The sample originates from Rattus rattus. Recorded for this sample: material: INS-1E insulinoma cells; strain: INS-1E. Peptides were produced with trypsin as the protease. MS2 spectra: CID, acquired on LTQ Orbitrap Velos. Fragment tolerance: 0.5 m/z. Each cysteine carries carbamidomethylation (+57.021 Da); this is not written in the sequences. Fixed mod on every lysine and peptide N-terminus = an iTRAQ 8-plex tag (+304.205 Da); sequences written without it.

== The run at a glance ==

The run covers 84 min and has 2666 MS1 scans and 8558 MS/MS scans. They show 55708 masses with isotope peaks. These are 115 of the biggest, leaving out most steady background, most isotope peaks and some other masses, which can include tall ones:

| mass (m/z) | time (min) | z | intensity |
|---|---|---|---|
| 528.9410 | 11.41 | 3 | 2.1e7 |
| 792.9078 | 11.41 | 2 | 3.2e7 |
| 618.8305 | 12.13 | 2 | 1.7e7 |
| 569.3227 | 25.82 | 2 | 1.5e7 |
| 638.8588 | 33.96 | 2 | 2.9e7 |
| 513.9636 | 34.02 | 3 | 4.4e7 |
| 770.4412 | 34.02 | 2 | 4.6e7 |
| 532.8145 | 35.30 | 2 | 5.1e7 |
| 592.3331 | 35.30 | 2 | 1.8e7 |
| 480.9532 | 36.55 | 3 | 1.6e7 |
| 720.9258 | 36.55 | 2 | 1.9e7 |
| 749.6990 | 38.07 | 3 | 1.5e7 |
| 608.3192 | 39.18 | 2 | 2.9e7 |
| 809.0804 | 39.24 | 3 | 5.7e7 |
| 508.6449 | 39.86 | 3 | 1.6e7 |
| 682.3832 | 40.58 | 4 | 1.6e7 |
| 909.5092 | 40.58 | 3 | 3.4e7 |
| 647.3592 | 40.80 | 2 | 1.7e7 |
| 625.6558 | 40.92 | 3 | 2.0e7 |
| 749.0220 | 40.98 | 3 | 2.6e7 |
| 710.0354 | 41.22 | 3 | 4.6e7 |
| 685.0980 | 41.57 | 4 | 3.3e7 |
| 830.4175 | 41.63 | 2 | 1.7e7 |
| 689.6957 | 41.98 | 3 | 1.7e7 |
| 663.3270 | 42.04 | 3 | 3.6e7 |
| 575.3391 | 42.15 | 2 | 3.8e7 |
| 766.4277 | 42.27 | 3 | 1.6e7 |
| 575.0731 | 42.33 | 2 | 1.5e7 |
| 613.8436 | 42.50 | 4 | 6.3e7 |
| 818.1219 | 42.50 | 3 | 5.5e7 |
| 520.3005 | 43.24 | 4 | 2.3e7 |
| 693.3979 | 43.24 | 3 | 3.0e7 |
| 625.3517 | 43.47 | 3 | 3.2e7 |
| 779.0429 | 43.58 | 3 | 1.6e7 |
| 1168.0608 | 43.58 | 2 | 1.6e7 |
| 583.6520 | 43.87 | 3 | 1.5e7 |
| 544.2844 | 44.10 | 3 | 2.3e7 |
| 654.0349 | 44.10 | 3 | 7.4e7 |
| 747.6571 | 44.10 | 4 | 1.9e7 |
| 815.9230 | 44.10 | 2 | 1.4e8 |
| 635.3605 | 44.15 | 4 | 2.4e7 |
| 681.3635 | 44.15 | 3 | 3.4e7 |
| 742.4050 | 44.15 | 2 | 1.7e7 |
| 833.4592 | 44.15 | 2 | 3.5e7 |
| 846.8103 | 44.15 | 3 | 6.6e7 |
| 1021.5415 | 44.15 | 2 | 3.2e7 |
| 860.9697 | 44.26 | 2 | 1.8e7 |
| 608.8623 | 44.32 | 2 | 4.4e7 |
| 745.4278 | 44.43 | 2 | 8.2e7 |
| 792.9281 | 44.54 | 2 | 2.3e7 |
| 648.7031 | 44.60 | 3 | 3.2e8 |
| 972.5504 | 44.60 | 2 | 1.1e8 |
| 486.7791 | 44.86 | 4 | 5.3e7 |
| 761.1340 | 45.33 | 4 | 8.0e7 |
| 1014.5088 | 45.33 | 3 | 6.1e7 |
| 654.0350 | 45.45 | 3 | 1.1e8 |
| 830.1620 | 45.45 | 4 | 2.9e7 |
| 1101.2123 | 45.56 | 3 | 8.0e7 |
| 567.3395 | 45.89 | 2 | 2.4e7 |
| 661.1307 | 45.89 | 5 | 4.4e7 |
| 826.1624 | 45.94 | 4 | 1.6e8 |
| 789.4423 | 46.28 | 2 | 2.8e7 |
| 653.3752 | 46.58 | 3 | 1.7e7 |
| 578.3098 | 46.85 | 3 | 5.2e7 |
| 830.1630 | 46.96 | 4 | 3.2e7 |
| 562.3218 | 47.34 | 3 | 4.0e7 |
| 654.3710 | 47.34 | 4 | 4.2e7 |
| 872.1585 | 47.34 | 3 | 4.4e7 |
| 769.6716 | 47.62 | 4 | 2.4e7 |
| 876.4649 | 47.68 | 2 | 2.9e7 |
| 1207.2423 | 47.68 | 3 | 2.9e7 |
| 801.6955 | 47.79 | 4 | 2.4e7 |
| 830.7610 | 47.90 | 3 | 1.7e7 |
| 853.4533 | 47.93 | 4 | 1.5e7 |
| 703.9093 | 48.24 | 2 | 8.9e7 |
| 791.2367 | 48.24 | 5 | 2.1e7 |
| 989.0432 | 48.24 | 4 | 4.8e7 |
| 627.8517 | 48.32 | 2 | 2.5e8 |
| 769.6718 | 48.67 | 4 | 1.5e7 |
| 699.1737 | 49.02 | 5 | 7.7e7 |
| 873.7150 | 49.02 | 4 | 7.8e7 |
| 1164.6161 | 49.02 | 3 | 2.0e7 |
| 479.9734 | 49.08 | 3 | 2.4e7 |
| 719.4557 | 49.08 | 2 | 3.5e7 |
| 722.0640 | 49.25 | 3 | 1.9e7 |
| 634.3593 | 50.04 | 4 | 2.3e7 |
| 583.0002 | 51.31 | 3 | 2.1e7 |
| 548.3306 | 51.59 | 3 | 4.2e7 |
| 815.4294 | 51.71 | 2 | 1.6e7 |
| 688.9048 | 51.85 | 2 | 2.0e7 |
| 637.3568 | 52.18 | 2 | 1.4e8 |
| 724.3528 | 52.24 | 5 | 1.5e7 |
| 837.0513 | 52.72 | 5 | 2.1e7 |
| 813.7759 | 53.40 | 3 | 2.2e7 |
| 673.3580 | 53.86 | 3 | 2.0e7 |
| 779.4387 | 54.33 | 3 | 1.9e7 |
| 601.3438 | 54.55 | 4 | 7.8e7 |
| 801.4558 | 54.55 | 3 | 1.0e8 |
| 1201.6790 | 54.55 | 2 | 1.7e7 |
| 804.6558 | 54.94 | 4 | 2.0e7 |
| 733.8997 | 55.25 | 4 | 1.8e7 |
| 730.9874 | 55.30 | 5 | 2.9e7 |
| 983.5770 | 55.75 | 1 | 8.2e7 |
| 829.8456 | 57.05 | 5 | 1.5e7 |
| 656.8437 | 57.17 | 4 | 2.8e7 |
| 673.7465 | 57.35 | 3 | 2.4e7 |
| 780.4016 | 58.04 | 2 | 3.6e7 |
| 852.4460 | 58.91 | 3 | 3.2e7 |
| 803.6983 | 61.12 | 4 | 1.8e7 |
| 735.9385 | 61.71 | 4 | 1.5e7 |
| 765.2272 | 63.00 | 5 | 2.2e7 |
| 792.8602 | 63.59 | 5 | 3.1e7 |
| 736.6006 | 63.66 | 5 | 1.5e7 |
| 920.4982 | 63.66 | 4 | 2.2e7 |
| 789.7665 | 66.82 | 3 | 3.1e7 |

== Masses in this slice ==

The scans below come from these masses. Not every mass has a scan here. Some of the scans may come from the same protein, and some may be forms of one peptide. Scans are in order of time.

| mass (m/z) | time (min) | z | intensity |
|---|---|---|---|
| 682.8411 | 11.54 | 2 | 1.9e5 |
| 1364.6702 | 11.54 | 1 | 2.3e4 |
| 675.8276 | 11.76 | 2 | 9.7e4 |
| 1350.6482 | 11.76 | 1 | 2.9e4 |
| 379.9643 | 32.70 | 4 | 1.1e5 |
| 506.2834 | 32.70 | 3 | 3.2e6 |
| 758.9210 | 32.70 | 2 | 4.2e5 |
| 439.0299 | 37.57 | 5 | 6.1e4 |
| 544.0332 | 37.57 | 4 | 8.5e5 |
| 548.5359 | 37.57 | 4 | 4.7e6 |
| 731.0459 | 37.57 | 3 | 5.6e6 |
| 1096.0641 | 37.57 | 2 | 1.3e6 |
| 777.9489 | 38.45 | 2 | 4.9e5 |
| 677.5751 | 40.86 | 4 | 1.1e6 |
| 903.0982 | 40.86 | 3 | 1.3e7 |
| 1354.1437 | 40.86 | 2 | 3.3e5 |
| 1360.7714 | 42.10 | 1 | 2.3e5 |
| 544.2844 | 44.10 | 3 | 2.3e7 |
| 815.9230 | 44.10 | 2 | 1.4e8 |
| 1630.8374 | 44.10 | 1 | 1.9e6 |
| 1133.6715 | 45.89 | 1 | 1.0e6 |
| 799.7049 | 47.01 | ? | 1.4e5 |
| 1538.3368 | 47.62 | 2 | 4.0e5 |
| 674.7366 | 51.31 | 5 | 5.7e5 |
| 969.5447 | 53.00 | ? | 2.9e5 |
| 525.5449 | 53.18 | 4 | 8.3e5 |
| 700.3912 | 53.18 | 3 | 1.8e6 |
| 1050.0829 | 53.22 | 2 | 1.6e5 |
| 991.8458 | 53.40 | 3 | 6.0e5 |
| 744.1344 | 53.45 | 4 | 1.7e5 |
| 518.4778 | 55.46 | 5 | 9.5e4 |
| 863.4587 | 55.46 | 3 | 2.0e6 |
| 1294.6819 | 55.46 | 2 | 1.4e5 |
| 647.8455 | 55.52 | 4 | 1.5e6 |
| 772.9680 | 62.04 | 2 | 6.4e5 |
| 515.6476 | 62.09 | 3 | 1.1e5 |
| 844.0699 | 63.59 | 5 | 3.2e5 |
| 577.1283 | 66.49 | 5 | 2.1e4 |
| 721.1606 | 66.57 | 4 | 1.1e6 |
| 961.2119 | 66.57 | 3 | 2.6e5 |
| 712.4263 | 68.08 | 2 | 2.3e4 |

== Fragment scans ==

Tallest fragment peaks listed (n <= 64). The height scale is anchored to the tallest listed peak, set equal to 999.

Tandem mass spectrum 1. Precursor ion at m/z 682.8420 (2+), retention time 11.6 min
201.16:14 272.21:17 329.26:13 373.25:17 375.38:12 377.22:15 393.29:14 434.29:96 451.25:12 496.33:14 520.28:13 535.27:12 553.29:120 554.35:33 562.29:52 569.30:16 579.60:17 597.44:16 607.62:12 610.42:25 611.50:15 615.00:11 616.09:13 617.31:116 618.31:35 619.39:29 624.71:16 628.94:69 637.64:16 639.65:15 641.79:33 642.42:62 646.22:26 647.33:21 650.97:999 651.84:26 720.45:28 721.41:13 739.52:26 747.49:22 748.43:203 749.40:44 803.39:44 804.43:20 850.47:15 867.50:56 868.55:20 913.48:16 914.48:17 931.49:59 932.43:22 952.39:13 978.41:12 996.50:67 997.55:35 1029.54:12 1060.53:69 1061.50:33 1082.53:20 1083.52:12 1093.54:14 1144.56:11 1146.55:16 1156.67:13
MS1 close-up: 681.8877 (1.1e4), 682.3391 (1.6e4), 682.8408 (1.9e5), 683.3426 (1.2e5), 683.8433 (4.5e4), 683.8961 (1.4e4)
Best match: EQGEPM(ox)TPR (confident, 99%)
Protein: RNA helicase (Dhx38, D4A321, Rattus norvegicus)
Fragment annotation: 434.29 b1 | 562.29 b2 | 617.31 y5 | 618.31 y5 13C | 619.39 b3 | 720.45 a4 | 748.43 b4 | 749.40 b4 13C | 803.39 y7 | 804.43 y7 13C | 931.49 y8 | 932.43 y8 13C

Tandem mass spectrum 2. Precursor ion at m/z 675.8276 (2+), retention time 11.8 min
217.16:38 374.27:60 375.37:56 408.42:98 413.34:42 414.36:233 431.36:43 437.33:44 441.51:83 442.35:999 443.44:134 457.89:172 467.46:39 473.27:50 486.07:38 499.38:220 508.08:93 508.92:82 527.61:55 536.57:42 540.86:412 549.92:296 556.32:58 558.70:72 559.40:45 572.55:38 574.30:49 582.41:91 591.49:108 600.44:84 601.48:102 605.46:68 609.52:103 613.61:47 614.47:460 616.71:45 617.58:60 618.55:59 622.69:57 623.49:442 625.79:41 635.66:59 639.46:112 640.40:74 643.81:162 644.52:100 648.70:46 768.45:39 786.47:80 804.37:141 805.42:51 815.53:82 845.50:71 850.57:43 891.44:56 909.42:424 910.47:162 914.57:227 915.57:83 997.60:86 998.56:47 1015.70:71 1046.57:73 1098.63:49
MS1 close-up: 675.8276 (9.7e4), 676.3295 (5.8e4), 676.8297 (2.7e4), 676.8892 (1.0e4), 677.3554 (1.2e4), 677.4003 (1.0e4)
Best match: HPEM(ox)VTTES (confident, 99%)
Protein: SEC14 domain and spectrin repeat-containing protein 1 (Sestd1, B5DFL9, Rattus norvegicus)
Fragment annotation: 217.16 y2-18 | 408.42 b4(2+) | 414.36 a1 | 437.33 y4 | 442.35 b1 | 443.44 b1 13C | 457.89 b5(2+) | 614.47 b8-18(2+) | 623.49 b8(2+) | 815.53 b4 | 891.44 y8-18 | 909.42 y8 | 910.47 y8 13C | 914.57 b5 | 915.57 b5 13C | 997.60 b6-18 | 998.56 b6-18 13C | 1015.70 b6 | 1098.63 b7-18

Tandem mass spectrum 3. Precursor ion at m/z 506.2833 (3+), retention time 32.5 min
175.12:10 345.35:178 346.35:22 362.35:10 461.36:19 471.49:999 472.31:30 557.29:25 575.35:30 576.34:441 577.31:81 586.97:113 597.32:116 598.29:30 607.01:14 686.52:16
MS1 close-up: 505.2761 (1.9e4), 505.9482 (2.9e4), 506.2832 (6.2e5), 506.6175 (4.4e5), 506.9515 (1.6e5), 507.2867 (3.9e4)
Best match: GVDVREPDIGR (confident, 99%)
Protein: C-type mannose receptor 2 (Mrc2, Q4TU93, Rattus norvegicus)
Fragment annotation: 175.12 y1 | 345.35 y3 | 362.35 b1 | 461.36 b2 | 471.49 y8(2+) | 557.29 y5 | 576.34 b3 | 577.31 b3 13C | 586.97 b8(2+) | 686.52 y6

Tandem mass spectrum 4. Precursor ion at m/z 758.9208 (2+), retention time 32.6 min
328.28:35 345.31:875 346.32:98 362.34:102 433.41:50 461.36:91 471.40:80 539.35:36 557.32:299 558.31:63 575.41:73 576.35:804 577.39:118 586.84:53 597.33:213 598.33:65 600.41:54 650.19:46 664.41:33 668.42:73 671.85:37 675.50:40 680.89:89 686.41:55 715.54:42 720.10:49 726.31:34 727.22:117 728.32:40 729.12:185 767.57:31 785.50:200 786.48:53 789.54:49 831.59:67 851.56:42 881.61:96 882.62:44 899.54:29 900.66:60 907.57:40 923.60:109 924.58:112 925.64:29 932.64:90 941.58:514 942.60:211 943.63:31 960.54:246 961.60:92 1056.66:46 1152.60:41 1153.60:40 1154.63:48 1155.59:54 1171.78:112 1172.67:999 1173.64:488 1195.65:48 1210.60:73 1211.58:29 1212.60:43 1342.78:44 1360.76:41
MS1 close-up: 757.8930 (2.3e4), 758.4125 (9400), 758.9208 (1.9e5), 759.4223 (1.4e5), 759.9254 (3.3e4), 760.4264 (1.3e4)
Same neutral mass as scan 3, in a different charge state and at about the same time. Recurring here: scan 3's b1, b2, b3, y3, y5, y6 and y8(2+).
Best match: GVDVREPDIGR (confident, 99%)
Protein: C-type mannose receptor 2 (Mrc2, Q4TU93, Rattus norvegicus)
Fragment annotation: 328.28 y3-17 | 345.31 y3 | 362.34 b1 | 433.41 a2 | 461.36 b2 | 471.40 y8(2+) | 539.35 y5-18 | 557.32 y5 | 576.35 b3 | 577.39 b3 13C | 668.42 y6-18 | 675.50 b4 | 686.41 y6 | 831.59 b5 | 923.60 y8-18 | 924.58 y8-17 | 925.64 y8-17 13C | 932.64 a6 | 941.58 y8 | 960.54 b6 | 961.60 b6 13C | 1056.66 y9 | 1154.63 b8-18 | 1172.67 b8 | 1173.64 b8 13C | 1342.78 b10

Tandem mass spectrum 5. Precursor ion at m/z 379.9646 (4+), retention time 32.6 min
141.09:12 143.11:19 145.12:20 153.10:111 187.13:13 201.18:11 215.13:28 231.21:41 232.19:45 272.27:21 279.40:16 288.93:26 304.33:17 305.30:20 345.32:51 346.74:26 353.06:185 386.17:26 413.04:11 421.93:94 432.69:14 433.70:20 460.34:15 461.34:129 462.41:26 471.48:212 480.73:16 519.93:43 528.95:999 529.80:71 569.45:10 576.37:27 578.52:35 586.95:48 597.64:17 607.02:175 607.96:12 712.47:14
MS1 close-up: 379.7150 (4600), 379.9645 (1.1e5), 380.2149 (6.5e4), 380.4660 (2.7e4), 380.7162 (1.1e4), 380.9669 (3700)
The same neutral mass as scan 3, in a different charge state and at about the same time. The peaks in common include scan 3's b2, b3, b8(2+), y3 and y8(2+).
Best match: GVDVREPDIGR (confident, 99%)
Protein: C-type mannose receptor 2 (Mrc2, Q4TU93, Rattus norvegicus)
Fragment annotation: 215.13 y2-17 | 232.19 y2 | 345.32 y3 | 353.06 y9(3+) | 421.93 y7(2+) | 461.34 b2 | 462.41 b2 13C | 471.48 y8(2+) | 528.95 y9(2+) | 576.37 b3 | 586.95 b8(2+)

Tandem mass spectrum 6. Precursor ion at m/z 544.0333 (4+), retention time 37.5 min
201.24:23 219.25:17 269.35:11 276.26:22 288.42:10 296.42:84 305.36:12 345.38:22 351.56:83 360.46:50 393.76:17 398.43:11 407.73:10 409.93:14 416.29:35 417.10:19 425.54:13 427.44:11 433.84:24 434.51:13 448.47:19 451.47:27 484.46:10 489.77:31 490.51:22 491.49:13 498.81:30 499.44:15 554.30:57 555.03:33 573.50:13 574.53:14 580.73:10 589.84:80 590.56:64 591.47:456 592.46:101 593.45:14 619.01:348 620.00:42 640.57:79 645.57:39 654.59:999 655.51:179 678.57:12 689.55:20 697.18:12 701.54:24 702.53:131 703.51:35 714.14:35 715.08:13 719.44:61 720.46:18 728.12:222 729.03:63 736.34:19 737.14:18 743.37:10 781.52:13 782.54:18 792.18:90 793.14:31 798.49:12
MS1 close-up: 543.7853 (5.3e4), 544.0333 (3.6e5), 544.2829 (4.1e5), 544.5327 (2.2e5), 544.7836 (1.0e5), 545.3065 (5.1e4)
Best match: unassigned

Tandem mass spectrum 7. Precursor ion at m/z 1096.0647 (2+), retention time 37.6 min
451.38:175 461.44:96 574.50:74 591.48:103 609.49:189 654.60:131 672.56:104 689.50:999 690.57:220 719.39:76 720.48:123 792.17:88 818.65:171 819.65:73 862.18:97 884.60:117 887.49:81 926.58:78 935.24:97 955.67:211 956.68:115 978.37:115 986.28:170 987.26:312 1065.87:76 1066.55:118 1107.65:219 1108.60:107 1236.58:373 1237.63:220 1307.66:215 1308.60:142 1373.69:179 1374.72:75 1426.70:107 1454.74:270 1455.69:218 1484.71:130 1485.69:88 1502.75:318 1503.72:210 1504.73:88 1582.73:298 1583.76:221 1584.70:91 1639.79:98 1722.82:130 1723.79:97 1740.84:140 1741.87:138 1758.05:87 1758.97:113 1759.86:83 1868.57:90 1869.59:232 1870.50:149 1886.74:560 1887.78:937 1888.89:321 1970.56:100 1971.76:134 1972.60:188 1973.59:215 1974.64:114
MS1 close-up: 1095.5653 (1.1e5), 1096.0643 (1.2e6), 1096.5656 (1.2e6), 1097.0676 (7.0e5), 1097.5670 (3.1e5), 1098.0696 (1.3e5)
Best match: RLDECEEAFQGTK (confident, 99%)
Protein: Proteasome activator complex subunit 3 (Psme3, F7EVD4, Rattus norvegicus)
Fragment annotation: 451.38 y1 | 461.44 b1 | 574.50 b2 | 591.48 y3-18 | 609.49 y3 | 654.60 b8(2+) | 672.56 b3-17 | 689.50 b3 | 690.57 b3 13C | 720.48 y4-17 | 792.17 b10(2+) | 818.65 b4 | 819.65 b4 13C | 884.60 y5 | 955.67 y6 | 956.68 y6 13C | 1107.65 b6 | 1108.60 b6 13C | 1236.58 b7 | 1237.63 b7 13C | 1307.66 b8 | 1308.60 b8 13C | 1373.69 y9 | 1374.72 y9 13C | 1454.74 b9 | 1455.69 b9 13C | 1484.71 y10-18 | 1502.75 y10 | 1503.72 y10 13C | 1582.73 b10 | 1583.76 b10 13C | 1639.79 b11 | 1722.82 b12-18 | 1723.79 b12-18 13C | 1740.84 b12 | 1741.87 b12 13C

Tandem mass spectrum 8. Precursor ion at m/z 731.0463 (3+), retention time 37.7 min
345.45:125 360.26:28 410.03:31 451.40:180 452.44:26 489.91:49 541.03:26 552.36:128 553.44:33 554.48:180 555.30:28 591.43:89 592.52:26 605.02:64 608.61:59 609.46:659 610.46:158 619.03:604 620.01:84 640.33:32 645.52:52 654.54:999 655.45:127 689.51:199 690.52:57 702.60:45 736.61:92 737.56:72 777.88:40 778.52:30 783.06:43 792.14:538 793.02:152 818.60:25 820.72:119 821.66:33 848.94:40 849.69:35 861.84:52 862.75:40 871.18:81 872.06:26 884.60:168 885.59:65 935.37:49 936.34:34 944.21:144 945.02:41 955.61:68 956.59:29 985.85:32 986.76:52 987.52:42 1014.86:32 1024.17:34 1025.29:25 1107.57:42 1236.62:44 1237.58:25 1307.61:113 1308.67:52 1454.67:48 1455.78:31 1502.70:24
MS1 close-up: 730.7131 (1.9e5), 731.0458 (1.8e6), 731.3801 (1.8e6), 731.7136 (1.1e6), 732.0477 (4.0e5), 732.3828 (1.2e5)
The same neutral mass as scan 7, at another charge and at about the same time. The peaks in common include scan 7's b8(2+), b9, b10(2+), y1, y3, y5, y6 and y10.
Best match: RLDECEEAFQGTK (confident, 99%)
Protein: Proteasome activator complex subunit 3 (Psme3, F7EVD4, Rattus norvegicus)
Fragment annotation: 345.45 b3(2+) | 451.40 y1 | 452.44 y1 13C | 489.91 b5(2+) | 552.36 y2 | 553.44 y2 13C | 554.48 b6(2+) | 591.43 y3-18 | 609.46 y3 | 610.46 y3 13C | 619.03 b7(2+) | 654.54 b8(2+) | 689.51 b3 | 690.52 b3 13C | 792.14 b10(2+) | 818.60 b4 | 820.72 b11(2+) | 871.18 b12(2+) | 884.60 y5 | 885.59 y5 13C | 955.61 y6 | 956.59 y6 13C | 1107.57 b6 | 1236.62 b7 | 1237.58 b7 13C | 1307.61 b8 | 1308.67 b8 13C | 1454.67 b9 | 1455.78 b9 13C | 1502.70 y10

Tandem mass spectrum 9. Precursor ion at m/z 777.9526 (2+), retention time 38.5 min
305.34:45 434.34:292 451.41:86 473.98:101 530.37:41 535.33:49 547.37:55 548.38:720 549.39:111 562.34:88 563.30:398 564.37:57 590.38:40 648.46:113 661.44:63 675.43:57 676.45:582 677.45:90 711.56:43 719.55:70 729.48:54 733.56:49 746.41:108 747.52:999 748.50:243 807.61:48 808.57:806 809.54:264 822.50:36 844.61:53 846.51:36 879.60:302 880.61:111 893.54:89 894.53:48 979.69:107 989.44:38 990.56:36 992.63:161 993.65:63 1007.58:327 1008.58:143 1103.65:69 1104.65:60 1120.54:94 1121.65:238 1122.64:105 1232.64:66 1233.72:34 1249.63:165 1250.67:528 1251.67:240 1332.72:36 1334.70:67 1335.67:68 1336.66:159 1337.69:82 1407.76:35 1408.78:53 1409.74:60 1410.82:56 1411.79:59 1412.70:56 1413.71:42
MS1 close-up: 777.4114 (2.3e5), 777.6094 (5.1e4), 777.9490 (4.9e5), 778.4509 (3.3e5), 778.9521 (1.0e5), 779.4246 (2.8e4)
Best match: EELAPYPK (confident, 99%)
Protein: Polyglutamine-binding protein 1 (Pqbp1, Q6PCT5, Rattus norvegicus)
Fragment annotation: 434.34 b1 | 451.41 y1 | 530.37 y2-18 | 535.33 a2 | 548.38 y2 | 549.39 y2 13C | 563.30 b2 | 564.37 b2 13C | 648.46 a3 | 676.45 b3 | 677.45 b3 13C | 711.56 y3 | 719.55 a4 | 729.48 b4-18 | 747.52 b4 | 748.50 b4 13C | 808.57 y4 | 809.54 y4 13C | 844.61 b5 | 879.60 y5 | 880.61 y5 13C | 992.63 y6 | 993.65 y6 13C | 1007.58 b6 | 1008.58 b6 13C | 1103.65 y7-18 | 1121.65 y7 | 1122.64 y7 13C

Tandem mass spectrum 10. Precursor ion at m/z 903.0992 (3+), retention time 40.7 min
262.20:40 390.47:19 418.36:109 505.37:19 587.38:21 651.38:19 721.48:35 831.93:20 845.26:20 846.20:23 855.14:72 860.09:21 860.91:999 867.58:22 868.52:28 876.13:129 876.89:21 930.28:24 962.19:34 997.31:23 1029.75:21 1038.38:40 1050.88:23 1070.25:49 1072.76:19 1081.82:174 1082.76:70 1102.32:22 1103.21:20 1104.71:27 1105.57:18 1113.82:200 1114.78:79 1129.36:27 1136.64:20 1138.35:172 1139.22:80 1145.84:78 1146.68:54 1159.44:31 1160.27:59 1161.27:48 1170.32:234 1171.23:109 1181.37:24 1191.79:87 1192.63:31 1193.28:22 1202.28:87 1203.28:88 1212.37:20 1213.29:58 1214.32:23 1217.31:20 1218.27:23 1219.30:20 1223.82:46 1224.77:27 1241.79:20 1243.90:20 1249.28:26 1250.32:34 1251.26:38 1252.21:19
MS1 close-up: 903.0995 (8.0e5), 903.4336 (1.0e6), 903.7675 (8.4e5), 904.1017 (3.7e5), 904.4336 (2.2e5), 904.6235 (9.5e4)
Best match: LSSEM(ox)NTSTVNSAREELM(ox)ESR (probable, 90%)
Protein: a variant or close relative of Lamin-B1 (Lmnb1, P70615, Rattus norvegicus)
Fragment annotation: 262.20 y2 | 418.36 b1 | 505.37 b2 | 651.38 y5 | 721.48 b4 | 868.52 b5 | 1102.32 y19(2+) | 1170.32 b8 | 1171.23 b8 13C

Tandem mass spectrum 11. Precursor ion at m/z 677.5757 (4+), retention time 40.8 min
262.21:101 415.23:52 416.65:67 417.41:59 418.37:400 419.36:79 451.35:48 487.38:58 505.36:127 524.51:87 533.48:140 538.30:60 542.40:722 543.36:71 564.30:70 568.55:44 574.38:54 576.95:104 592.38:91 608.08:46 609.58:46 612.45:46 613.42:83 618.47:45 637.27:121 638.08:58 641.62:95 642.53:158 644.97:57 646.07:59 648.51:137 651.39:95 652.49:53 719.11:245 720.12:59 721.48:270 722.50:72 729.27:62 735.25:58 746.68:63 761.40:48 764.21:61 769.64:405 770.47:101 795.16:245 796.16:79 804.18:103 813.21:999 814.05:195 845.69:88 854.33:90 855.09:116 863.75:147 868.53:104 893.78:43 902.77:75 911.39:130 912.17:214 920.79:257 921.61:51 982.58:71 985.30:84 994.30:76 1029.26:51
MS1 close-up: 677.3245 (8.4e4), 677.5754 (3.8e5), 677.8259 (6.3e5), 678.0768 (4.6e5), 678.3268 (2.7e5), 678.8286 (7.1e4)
Same neutral mass as scan 10, at another charge and at about the same time. Recurring here: that scan's b1, b2, b4, b5, y2 and y5.
Best match: LSSEM(ox)NTSTVNSAREELM(ox)ESR (confident, 99%)
Protein: a variant or close relative of Lamin-B1 (Lmnb1, P70615, Rattus norvegicus)
Fragment annotation: 262.21 y2 | 418.37 b1 | 419.36 b1 13C | 487.38 b2-18 | 505.36 b2 | 533.48 y8(2+) | 538.30 y4 | 542.40 y14(3+) or b7(2+) | 574.38 b3-18 | 592.38 b3 | 612.45 y10(2+) | 651.39 y5 | 652.49 y5 13C | 719.11 y12(2+) | 721.48 b4 | 722.50 b4 13C | 769.64 y13(2+) | 804.18 y14-18(2+) | 813.21 y14(2+) | 863.75 y15(2+) | 868.53 b5 | 920.79 y16(2+) | 982.58 b6 | 1029.26 b16(2+)

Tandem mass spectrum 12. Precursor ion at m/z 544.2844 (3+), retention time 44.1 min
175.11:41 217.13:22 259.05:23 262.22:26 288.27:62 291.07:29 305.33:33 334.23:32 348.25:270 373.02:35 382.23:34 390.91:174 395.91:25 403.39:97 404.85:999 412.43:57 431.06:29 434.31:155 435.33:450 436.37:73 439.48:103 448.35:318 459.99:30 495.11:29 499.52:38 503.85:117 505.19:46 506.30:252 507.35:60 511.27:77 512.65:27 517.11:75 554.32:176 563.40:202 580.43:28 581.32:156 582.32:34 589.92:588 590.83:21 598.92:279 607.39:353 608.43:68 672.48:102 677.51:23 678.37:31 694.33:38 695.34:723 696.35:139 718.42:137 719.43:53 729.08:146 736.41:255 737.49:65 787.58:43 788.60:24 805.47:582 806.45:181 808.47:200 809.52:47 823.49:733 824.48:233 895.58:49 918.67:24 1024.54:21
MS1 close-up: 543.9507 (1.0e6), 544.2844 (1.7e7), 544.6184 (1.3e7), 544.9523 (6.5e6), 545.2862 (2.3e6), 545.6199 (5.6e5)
Best match: EM(ox)NLSETAFIR (confident, 99%)
Protein: Phenazine biosynthesis-like domain-containing protein (Pbld, Q68G31, Rattus norvegicus)
Fragment annotation: 175.11 y1 | 288.27 y2 | 348.25 b3(2+) | 403.39 y7-18(2+) | 404.85 b4(2+) | 412.43 y7(2+) | 434.31 b1 | 435.33 y3 | 436.37 y3 13C | 439.48 b5-18(2+) | 448.35 b5(2+) | 503.85 b6-18(2+) | 506.30 y4 | 507.35 y4 13C | 554.32 b7-18(2+) | 563.40 b7(2+) or b2-18 | 581.32 b2 | 582.32 b2 13C | 589.92 b8-18(2+) | 598.92 b8(2+) | 607.39 y5 | 608.43 y5 13C | 672.48 b9(2+) | 678.37 b3-17 | 695.34 b3 | 696.35 b3 13C | 718.42 y6-18 | 729.08 b10(2+) | 736.41 y6 | 737.49 y6 13C | 808.47 b4 | 809.52 b4 13C | 823.49 y7 | 824.48 y7 13C | 895.58 b5 | 1024.54 b6

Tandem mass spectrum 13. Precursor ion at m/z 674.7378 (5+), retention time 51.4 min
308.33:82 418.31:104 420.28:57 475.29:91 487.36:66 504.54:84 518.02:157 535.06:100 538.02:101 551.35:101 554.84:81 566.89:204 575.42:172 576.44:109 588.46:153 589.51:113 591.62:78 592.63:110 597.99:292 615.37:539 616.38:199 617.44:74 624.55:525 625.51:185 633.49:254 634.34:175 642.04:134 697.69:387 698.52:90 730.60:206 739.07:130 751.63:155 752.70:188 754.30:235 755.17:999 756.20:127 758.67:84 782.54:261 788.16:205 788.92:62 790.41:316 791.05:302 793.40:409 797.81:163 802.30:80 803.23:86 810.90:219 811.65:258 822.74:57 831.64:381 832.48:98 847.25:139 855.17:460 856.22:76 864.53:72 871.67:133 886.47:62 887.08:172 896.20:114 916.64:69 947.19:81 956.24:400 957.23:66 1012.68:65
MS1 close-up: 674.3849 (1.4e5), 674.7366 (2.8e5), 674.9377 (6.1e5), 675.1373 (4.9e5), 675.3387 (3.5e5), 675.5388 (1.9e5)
Best match: LGIAVIHGEAQDAESDLVDGRHS(ph)PPM(ox)VR (likely, 65%) or LGIAVIHGEAQDAESDLVDGRHS(ph)PP(ox)MVR (unlikely, 10%)
Protein: Phosphoribosyl pyrophosphate synthase-associated protein 2 (Prpsap2, O08618, Rattus norvegicus), if the peptide is right
Fragment annotation (top candidate): 308.33 y5(2+) | 418.31 b1 | 475.29 b2 | 554.84 y14(3+) | 566.89 y9(2+) | 588.46 b3 | 597.99 b9(2+) or y15(3+) | 615.37 y5 | 616.38 y5 13C | 633.49 b10(2+) | 697.69 b11(2+) | 730.60 y12(2+) or a5 | 755.17 b12(2+) | 758.67 b5 | 788.16 y13(2+) or y21(3+) | 790.41 b13(2+) | 831.64 y14(2+) | 855.17 b14(2+) | 871.67 b6 or y23(3+) | 896.20 y15(2+) | 956.24 b16(2+) | 1012.68 b17(2+)

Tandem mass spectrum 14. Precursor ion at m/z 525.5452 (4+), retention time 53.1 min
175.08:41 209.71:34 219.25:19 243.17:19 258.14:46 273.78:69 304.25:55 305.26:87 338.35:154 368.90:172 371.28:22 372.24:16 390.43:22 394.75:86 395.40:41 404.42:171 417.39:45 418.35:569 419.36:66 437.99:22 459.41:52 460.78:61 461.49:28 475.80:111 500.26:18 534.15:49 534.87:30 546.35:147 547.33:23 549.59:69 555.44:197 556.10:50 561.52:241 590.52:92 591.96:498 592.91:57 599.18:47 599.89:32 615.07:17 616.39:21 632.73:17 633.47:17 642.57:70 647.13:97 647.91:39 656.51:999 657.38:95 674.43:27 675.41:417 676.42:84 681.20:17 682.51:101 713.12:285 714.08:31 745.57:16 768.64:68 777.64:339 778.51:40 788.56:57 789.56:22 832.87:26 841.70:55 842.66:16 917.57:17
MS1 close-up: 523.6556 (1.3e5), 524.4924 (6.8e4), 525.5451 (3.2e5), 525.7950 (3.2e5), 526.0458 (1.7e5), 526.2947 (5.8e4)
Best match: IQELEDM(ox)LAKER (confident, 99%)
Protein: Lamin-B1 (Lmnb1, P70615, Rattus norvegicus)
Fragment annotation: 175.08 y1 | 304.25 y2 | 338.35 b3(2+) | 368.90 y3(2+) | 404.42 y4(2+) | 418.35 b1 | 419.36 b1 13C | 475.80 y9(3+) | 546.35 b2 | 547.33 b2 13C | 561.52 y11(3+) | 590.52 b7(2+) | 591.96 y7(2+) | 647.13 b8(2+) | 656.51 y8(2+) | 675.41 b3 | 676.42 b3 13C | 682.51 b9(2+) | 713.12 y9(2+) | 777.64 y10(2+) | 788.56 b4 | 841.70 y11(2+) | 917.57 b5

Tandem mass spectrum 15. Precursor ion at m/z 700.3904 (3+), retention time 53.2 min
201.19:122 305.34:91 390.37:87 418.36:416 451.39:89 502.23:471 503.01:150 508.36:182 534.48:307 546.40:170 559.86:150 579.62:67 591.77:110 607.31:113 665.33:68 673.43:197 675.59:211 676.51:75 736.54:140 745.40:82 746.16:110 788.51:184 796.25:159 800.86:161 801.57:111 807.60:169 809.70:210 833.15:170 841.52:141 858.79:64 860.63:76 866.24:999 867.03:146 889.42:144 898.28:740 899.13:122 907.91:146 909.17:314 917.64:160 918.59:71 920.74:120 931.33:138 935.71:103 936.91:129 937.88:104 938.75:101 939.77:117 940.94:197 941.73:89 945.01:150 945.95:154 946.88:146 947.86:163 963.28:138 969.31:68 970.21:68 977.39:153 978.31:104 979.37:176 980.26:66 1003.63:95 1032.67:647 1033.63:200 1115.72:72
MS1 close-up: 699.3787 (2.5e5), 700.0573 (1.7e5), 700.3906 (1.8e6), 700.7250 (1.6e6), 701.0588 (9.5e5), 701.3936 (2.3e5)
The same neutral mass as scan 14, at another charge and at about the same time. Shared peaks include that scan's b1, b2, b3, b4, b5, y7(2+) and y11(2+).
Best match: IQELEDM(ox)LAKER (confident, 99%)
Protein: Lamin-B1 (Lmnb1, P70615, Rattus norvegicus)
Fragment annotation: 390.37 a1 | 418.36 b1 | 534.48 y6(2+) | 546.40 b2 | 591.77 y7(2+) | 673.43 b9-18(2+) | 675.59 b3 | 676.51 b3 13C | 736.54 y3 | 788.51 b4 | 807.60 y4 | 841.52 y11(2+) | 898.28 b10(2+) | 917.64 b5 | 918.59 b5 13C | 920.74 y5 | 963.28 b11(2+) | 1032.67 b6 | 1033.63 b6 13C

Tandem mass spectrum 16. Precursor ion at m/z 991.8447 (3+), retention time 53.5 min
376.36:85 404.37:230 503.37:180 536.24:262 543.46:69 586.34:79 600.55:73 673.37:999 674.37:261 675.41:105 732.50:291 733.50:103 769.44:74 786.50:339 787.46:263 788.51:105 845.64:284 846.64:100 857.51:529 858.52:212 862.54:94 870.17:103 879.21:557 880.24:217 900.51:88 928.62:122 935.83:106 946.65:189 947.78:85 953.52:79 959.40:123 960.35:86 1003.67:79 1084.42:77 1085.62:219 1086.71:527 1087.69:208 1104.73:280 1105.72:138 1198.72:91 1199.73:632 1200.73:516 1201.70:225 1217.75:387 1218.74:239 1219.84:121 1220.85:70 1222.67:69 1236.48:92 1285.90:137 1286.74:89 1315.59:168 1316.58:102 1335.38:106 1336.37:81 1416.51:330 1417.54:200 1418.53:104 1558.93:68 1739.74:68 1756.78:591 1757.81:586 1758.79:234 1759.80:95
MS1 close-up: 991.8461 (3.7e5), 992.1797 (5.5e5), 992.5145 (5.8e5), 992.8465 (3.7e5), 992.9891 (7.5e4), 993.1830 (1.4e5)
Best match: VVTQLTGTLPSGVTDDDIAIHCNSR (confident, 99%)
Protein: BCAS3 microtubule associated cell migration factor (Bcas3, A0A8I6GK77, Rattus norvegicus)
Fragment annotation: 376.36 y3 or a1 | 404.37 b1 | 503.37 b2 | 536.24 y4 | 543.46 y9(2+) | 673.37 y5 | 674.37 y5 13C | 732.50 b4 | 733.50 b4 13C | 769.44 y6-17 | 786.50 y6 | 845.64 b5 | 846.64 b5 13C | 857.51 y7 | 858.52 y7 13C | 870.17 y16-18(2+) | 879.21 y16(2+) | 928.62 b6-18 | 935.83 y17(2+) | 946.65 b6 | 947.78 b6 13C | 953.52 y8-17 | 1003.67 b7 | 1085.62 y9 | 1086.71 b8-18 | 1104.73 b8 | 1105.72 b8 13C | 1199.73 b9-18 | 1200.73 b9-18 13C | 1217.75 b9 | 1218.74 b9 13C | 1236.48 y23(2+) | 1285.90 y24(2+) | 1315.59 y11 | 1316.58 y11 13C | 1416.51 y12 | 1417.54 y12 13C | 1756.78 y16 | 1757.81 y16 13C

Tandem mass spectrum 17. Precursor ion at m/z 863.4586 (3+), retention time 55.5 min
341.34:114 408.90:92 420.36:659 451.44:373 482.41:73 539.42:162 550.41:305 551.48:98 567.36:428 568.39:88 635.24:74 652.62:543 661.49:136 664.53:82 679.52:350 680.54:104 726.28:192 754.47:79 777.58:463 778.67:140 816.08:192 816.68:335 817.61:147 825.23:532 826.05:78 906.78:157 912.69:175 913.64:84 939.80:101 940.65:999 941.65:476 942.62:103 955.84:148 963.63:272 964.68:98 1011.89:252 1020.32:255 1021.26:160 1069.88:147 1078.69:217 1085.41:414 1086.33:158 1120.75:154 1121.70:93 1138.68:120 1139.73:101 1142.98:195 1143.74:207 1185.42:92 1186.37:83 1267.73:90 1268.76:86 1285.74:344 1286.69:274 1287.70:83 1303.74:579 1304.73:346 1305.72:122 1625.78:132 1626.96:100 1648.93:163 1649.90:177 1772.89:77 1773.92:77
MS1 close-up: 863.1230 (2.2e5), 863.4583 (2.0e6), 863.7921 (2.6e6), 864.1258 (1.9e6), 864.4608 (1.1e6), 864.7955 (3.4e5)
Best match: DFPLYPTFPQDFHEVK (confident, 99%)
Protein: Phenazine biosynthesis-like domain-containing protein (Pbld, Q68G31, Rattus norvegicus)
Fragment annotation: 408.90 y4(2+) | 420.36 b1 | 451.44 y1 | 482.41 y5(2+) | 539.42 a2 | 550.41 y2 | 551.48 y2 13C | 567.36 b2 | 568.39 b2 13C | 652.62 y8(2+) | 661.49 y3-18 | 664.53 b3 | 679.52 y3 | 680.54 y3 13C | 726.28 y9(2+) | 777.58 b4 | 778.67 b4 13C | 816.08 y11-18(2+) | 816.68 y4 | 817.61 y4 13C | 825.23 y11(2+) | 906.78 y12(2+) | 940.65 b5 | 941.65 b5 13C | 955.84 b13(2+) | 963.63 y5 | 964.68 y5 13C | 1011.89 y14(2+) | 1020.32 b14(2+) | 1069.88 b15(2+) | 1078.69 y6 | 1085.41 y15(2+) | 1120.75 b7-18 | 1121.70 b7-18 13C | 1138.68 b7 | 1139.73 b7 13C | 1267.73 b8-18 | 1268.76 b8-18 13C | 1285.74 b8 | 1286.69 b8 13C | 1303.74 y8 | 1304.73 y8 13C | 1625.78 b11 | 1626.96 b11 13C | 1648.93 y11 | 1649.90 y11 13C | 1772.89 b12 | 1773.92 b12 13C

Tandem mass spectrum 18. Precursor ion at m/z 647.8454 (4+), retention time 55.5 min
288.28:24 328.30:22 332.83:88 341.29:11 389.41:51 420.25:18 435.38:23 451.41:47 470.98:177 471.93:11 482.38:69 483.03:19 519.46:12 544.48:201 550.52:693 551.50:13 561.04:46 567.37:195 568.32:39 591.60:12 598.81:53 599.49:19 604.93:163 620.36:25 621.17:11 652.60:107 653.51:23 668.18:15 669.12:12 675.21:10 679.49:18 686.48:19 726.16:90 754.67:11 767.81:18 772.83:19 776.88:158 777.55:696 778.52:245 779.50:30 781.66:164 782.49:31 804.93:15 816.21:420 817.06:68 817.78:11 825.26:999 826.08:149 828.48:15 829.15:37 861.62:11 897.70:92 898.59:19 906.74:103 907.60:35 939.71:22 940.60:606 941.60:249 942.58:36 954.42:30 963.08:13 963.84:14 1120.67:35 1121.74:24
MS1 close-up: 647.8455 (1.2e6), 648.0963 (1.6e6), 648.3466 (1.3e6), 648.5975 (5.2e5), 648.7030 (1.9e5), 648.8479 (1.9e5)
The same neutral mass as scan 17, in a different charge state and at about the same time. The peaks in common include that scan's b5, y1, y2, y5(2+), y8(2+), y9(2+), y11(2+) and y12(2+).
Best match: DFPLYPTFPQDFHEVK (confident, 99%)
Protein: Phenazine biosynthesis-like domain-containing protein (Pbld, Q68G31, Rattus norvegicus)
Fragment annotation: 332.83 b3(2+) | 451.41 y1 | 470.98 b5(2+) | 482.38 y5(2+) | 550.52 y2 | 551.50 y2 13C | 567.37 b2 | 568.32 b2 13C | 604.93 y12(3+) | 652.60 y8(2+) | 726.16 y9(2+) | 776.88 y10(2+) | 777.55 b4 | 778.52 b4 13C | 816.21 y11-18(2+) | 825.26 y11(2+) | 897.70 y12-18(2+) | 906.74 y12(2+) | 940.60 b5 | 941.60 b5 13C | 1120.67 b7-18 | 1121.74 b7-18 13C

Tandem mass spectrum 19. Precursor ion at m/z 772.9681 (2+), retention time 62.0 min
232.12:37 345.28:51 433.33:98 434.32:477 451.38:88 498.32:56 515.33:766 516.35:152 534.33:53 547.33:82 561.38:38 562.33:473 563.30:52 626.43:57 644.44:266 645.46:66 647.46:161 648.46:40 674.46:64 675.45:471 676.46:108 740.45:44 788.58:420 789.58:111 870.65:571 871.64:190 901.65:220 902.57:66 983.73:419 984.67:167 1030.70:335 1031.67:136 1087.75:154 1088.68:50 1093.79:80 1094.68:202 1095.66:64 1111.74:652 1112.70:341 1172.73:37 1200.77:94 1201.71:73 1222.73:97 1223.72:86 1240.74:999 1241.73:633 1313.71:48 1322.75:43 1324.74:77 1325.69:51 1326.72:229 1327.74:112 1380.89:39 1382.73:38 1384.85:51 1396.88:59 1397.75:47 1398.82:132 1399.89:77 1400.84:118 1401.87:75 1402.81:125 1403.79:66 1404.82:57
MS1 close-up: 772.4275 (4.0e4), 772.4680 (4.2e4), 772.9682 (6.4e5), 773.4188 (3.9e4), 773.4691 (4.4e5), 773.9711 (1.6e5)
Best match: EQLILEGLLGR (confident, 99%)
Protein: Protein deacetylase HDAC6 (Hdac6, A0A8I6GM68, Rattus norvegicus)
Fragment annotation: 232.12 y2 | 345.28 y3 | 434.32 b1 | 498.32 y5-17 | 515.33 y5 | 516.35 y5 13C | 534.33 a2 | 562.33 b2 | 563.30 b2 13C | 626.43 y6-18 | 644.44 y6 | 645.46 y6 13C | 647.46 a3 | 675.45 b3 | 676.46 b3 13C | 740.45 y7-17 | 788.58 b4 | 789.58 b4 13C | 870.65 y8 | 871.64 y8 13C | 901.65 b5 | 902.57 b5 13C | 983.73 y9 | 984.67 y9 13C | 1030.70 b6 | 1031.67 b6 13C | 1087.75 b7 | 1088.68 b7 13C | 1093.79 y10-18 | 1094.68 y10-17 | 1095.66 y10-17 13C | 1111.74 y10 | 1112.70 y10 13C | 1172.73 a8 | 1200.77 b8 | 1201.71 b8 13C

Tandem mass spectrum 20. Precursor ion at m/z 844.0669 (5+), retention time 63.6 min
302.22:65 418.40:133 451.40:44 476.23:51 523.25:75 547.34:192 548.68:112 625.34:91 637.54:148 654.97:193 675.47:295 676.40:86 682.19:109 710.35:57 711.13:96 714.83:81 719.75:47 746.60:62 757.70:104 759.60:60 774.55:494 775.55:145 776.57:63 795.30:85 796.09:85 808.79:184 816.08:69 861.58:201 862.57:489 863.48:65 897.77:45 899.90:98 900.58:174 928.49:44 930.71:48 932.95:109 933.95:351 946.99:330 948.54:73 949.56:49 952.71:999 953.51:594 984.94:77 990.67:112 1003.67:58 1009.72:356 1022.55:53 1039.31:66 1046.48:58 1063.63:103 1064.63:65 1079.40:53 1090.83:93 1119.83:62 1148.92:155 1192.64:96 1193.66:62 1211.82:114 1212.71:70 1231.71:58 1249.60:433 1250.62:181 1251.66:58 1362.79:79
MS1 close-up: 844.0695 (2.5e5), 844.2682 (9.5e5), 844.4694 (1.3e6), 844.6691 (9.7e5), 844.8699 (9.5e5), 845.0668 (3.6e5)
Best match: RAEDGIVLDFPLYPTFPQDFHEVKDLIK isolated at M+1 (possible, 40%) or RAEDGIVLDFPLYPTFPQ(deam)DFHEVKDLIK (unlikely, 10%)
Protein: Phenazine biosynthesis-like domain-containing protein (Pbld, Q68G31, Rattus norvegicus), if the peptide is right
Fragment annotation (top candidate): 451.40 y1 | 523.25 b7(2+) | 547.34 y2-17 | 637.54 b9(2+) | 711.13 b10(2+) | 774.55 y4-18 | 775.55 y4-18 13C | 816.08 b12(2+) | 862.57 y16(3+) | 897.77 b13(2+) | 900.58 y17(3+) | 928.49 b6-18 | 932.95 y18(3+) | 990.67 y11(2+) | 1039.31 y12(2+) | 1090.83 y22(3+) | 1211.82 y15(2+)

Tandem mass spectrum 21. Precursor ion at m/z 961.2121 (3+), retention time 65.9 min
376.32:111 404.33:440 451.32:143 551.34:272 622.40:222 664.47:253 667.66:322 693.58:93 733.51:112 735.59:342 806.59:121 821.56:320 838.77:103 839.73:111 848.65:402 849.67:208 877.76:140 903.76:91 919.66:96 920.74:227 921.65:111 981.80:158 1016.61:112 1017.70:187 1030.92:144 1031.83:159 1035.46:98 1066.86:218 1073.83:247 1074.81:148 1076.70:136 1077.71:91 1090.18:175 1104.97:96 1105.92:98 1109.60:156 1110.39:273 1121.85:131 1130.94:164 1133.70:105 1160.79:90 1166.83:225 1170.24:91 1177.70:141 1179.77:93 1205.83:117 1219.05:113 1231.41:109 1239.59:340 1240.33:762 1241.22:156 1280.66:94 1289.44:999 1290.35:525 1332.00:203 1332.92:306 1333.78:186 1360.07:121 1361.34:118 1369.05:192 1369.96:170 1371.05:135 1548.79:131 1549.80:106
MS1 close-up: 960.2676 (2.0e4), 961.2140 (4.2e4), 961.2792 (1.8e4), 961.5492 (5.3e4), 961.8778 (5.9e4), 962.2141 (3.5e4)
Best match: VFLALVEEVEDRGTVVAQGGGK (confident, 99%)
Protein: Protein unc-45 homolog A (Unc45a, Q32PZ3, Rattus norvegicus)
Fragment annotation: 376.32 a1 | 404.33 b1 | 451.32 y1 | 551.34 b2 | 622.40 y4 | 664.47 b3 | 667.66 y11(2+) | 733.51 y5-17 | 735.59 b4 | 821.56 y6 | 848.65 b5 | 849.67 b5 13C | 903.76 y15(2+) | 919.66 a6 | 981.80 b15(2+) | 1017.70 y17(2+) | 1066.86 b17(2+) | 1076.70 b7 | 1077.71 b7 13C | 1109.60 y19(2+) | 1121.85 b18-18(2+) | 1130.94 b18(2+) | 1177.70 y10 | 1205.83 b8 | 1239.59 y21(2+) | 1548.79 b11 | 1549.80 b11 13C

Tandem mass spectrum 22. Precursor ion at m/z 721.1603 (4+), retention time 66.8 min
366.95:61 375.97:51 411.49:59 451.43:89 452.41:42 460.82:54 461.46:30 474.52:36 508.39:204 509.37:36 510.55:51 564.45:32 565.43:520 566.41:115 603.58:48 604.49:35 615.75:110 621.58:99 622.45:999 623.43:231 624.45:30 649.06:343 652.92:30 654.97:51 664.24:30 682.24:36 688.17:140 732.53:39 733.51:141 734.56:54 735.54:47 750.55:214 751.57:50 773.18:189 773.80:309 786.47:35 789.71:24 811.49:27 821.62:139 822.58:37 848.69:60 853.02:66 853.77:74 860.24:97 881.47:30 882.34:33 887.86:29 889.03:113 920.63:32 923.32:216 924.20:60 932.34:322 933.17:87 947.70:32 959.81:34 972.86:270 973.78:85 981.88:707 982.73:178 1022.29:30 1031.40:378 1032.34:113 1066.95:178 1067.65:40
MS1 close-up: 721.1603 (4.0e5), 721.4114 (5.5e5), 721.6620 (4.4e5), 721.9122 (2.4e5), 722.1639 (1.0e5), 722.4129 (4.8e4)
The same neutral mass as scan 21, at another charge. Shared peaks include scan 21's b5, b15(2+), b17(2+), y1, y4 and y6.
Best match: VFLALVEEVEDRGTVVAQGGGK (confident, 99%)
Protein: Protein unc-45 homolog A (Unc45a, Q32PZ3, Rattus norvegicus)
Fragment annotation: 451.43 y1 | 460.82 y7(2+) | 508.39 y2 | 509.37 y2 13C | 565.43 y3 | 566.41 y3 13C | 622.45 y4 | 623.43 y4 13C | 732.53 y5-18 | 733.51 y5-17 | 734.56 y5-17 13C | 750.55 y5 | 751.57 y5 13C | 821.62 y6 | 822.58 y6 13C | 848.69 b5 | 853.02 b12(2+) | 920.63 y7 | 923.32 b14-18(2+) | 932.34 b14(2+) | 947.70 b6 | 972.86 b15-18(2+) | 981.88 b15(2+) | 1031.40 b16(2+) | 1066.95 b17(2+)

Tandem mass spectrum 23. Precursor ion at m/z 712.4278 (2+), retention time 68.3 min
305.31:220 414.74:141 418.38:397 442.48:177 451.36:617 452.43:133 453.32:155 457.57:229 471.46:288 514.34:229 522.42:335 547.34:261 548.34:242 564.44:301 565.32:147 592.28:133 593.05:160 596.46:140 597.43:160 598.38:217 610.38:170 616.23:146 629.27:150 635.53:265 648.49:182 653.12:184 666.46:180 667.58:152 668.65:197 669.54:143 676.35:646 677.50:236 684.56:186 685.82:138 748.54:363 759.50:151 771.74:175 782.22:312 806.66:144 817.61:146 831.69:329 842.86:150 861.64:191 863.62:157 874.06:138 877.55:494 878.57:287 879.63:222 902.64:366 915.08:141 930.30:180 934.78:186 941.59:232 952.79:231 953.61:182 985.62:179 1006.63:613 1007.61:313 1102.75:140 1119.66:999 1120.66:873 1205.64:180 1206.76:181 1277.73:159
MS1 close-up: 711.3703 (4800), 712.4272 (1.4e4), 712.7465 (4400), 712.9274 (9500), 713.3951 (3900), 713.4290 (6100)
Best match: LEELITVFR (likely, 80%)
Protein: Mitochondrial tRNA methylthiotransferase CDK5RAP1 (Cdk5rap1, Q9JLH6, Rattus norvegicus), if the peptide is right
Fragment annotation: 418.38 b1 | 522.42 y4 | 547.34 b2 | 635.53 y5 | 648.49 a3 | 676.35 b3 | 677.50 b3 13C | 748.54 y6 | 877.55 y7 | 878.57 y7 13C | 902.64 b5 | 985.62 b6-18 | 1006.63 y8 | 1007.61 y8 13C | 1102.75 b7

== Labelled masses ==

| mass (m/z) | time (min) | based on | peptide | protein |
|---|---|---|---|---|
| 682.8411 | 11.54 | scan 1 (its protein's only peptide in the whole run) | EQGEPM(ox)TPR | Dhx38 (rests on one peptide) |
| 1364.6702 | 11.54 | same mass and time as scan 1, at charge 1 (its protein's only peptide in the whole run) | EQGEPM(ox)TPR | Dhx38 (rests on one peptide) |
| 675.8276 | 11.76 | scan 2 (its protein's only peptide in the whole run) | HPEM(ox)VTTES | Sestd1 (rests on one peptide) |
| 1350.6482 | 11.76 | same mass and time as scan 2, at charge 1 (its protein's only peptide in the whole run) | HPEM(ox)VTTES | Sestd1 (rests on one peptide) |
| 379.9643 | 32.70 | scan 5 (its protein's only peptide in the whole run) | GVDVREPDIGR | Mrc2 (rests on one peptide) |
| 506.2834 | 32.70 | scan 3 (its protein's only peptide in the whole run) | GVDVREPDIGR | Mrc2 (rests on one peptide) |
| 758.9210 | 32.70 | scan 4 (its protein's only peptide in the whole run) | GVDVREPDIGR | Mrc2 (rests on one peptide) |
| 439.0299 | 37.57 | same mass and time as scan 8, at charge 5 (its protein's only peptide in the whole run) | RLDECEEAFQGTK | Psme3 (rests on one peptide) |
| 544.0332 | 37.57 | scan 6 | unknown | - |
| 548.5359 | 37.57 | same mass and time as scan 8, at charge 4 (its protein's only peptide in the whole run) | RLDECEEAFQGTK | Psme3 (rests on one peptide) |
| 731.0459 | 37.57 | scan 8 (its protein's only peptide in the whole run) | RLDECEEAFQGTK | Psme3 (rests on one peptide) |
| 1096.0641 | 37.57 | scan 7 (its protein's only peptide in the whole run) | RLDECEEAFQGTK | Psme3 (rests on one peptide) |
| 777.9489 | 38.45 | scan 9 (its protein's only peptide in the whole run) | EELAPYPK | Pqbp1 (rests on one peptide) |
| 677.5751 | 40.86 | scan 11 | LSSEM(ox)NTSTVNSAREELM(ox)ESR | a variant or close relative of Lmnb1 |
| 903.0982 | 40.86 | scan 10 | LSSEM(ox)NTSTVNSAREELM(ox)ESR | a variant or close relative of Lmnb1 |
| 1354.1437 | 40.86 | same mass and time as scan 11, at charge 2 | LSSEM(ox)NTSTVNSAREELM(ox)ESR | a variant or close relative of Lmnb1 |
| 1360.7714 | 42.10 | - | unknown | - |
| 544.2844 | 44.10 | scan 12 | EM(ox)NLSETAFIR | Pbld |
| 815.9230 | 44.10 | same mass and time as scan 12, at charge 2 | EM(ox)NLSETAFIR | Pbld |
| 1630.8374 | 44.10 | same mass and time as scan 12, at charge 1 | EM(ox)NLSETAFIR | Pbld |
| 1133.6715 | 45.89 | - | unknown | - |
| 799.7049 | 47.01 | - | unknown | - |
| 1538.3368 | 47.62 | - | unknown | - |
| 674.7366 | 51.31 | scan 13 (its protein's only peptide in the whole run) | LGIAVIHGEAQDAESDLVDGRHS(ph)PPM(ox)VR (uncertain) | Prpsap2, if the peptide is right (rests on one peptide) |
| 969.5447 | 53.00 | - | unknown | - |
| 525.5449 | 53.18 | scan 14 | IQELEDM(ox)LAKER | Lmnb1 |
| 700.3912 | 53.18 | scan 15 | IQELEDM(ox)LAKER | Lmnb1 |
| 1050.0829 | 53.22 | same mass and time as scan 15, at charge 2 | IQELEDM(ox)LAKER | Lmnb1 |
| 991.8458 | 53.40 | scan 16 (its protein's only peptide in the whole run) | VVTQLTGTLPSGVTDDDIAIHCNSR | Bcas3 (rests on one peptide) |
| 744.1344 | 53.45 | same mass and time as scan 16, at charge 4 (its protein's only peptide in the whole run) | VVTQLTGTLPSGVTDDDIAIHCNSR | Bcas3 (rests on one peptide) |
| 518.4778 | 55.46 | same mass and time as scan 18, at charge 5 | DFPLYPTFPQDFHEVK | Pbld |
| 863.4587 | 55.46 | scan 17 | DFPLYPTFPQDFHEVK | Pbld |
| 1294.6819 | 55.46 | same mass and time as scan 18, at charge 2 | DFPLYPTFPQDFHEVK | Pbld |
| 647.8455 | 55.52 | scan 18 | DFPLYPTFPQDFHEVK | Pbld |
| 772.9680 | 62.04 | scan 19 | EQLILEGLLGR | Hdac6 |
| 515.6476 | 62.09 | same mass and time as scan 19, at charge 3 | EQLILEGLLGR | Hdac6 |
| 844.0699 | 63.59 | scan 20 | RAEDGIVLDFPLYPTFPQDFHEVKDLIK isolated at M+1 (only a guess) | Pbld, if the peptide is right |
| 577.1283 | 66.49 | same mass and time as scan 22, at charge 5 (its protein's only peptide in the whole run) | VFLALVEEVEDRGTVVAQGGGK | Unc45a (rests on one peptide) |
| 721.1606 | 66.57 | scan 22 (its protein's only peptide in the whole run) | VFLALVEEVEDRGTVVAQGGGK | Unc45a (rests on one peptide) |
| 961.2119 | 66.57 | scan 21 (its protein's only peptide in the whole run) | VFLALVEEVEDRGTVVAQGGGK | Unc45a (rests on one peptide) |
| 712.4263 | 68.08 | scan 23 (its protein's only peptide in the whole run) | LEELITVFR (uncertain) | Cdk5rap1, if the peptide is right (rests on one peptide) |

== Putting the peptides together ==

- Scans 10, 11, 14 and 15: 2 peptides of Lamin-B1 (Lmnb1, P70615, Rattus norvegicus) or of its close relatives.
- Scans 12, 17 and 18: 2 peptides of Phenazine biosynthesis-like domain-containing protein (Pbld, Q68G31, Rattus norvegicus). These scans cover residues 41-51 and 122-137 of its 288 residues. Scan 20 may belong here too.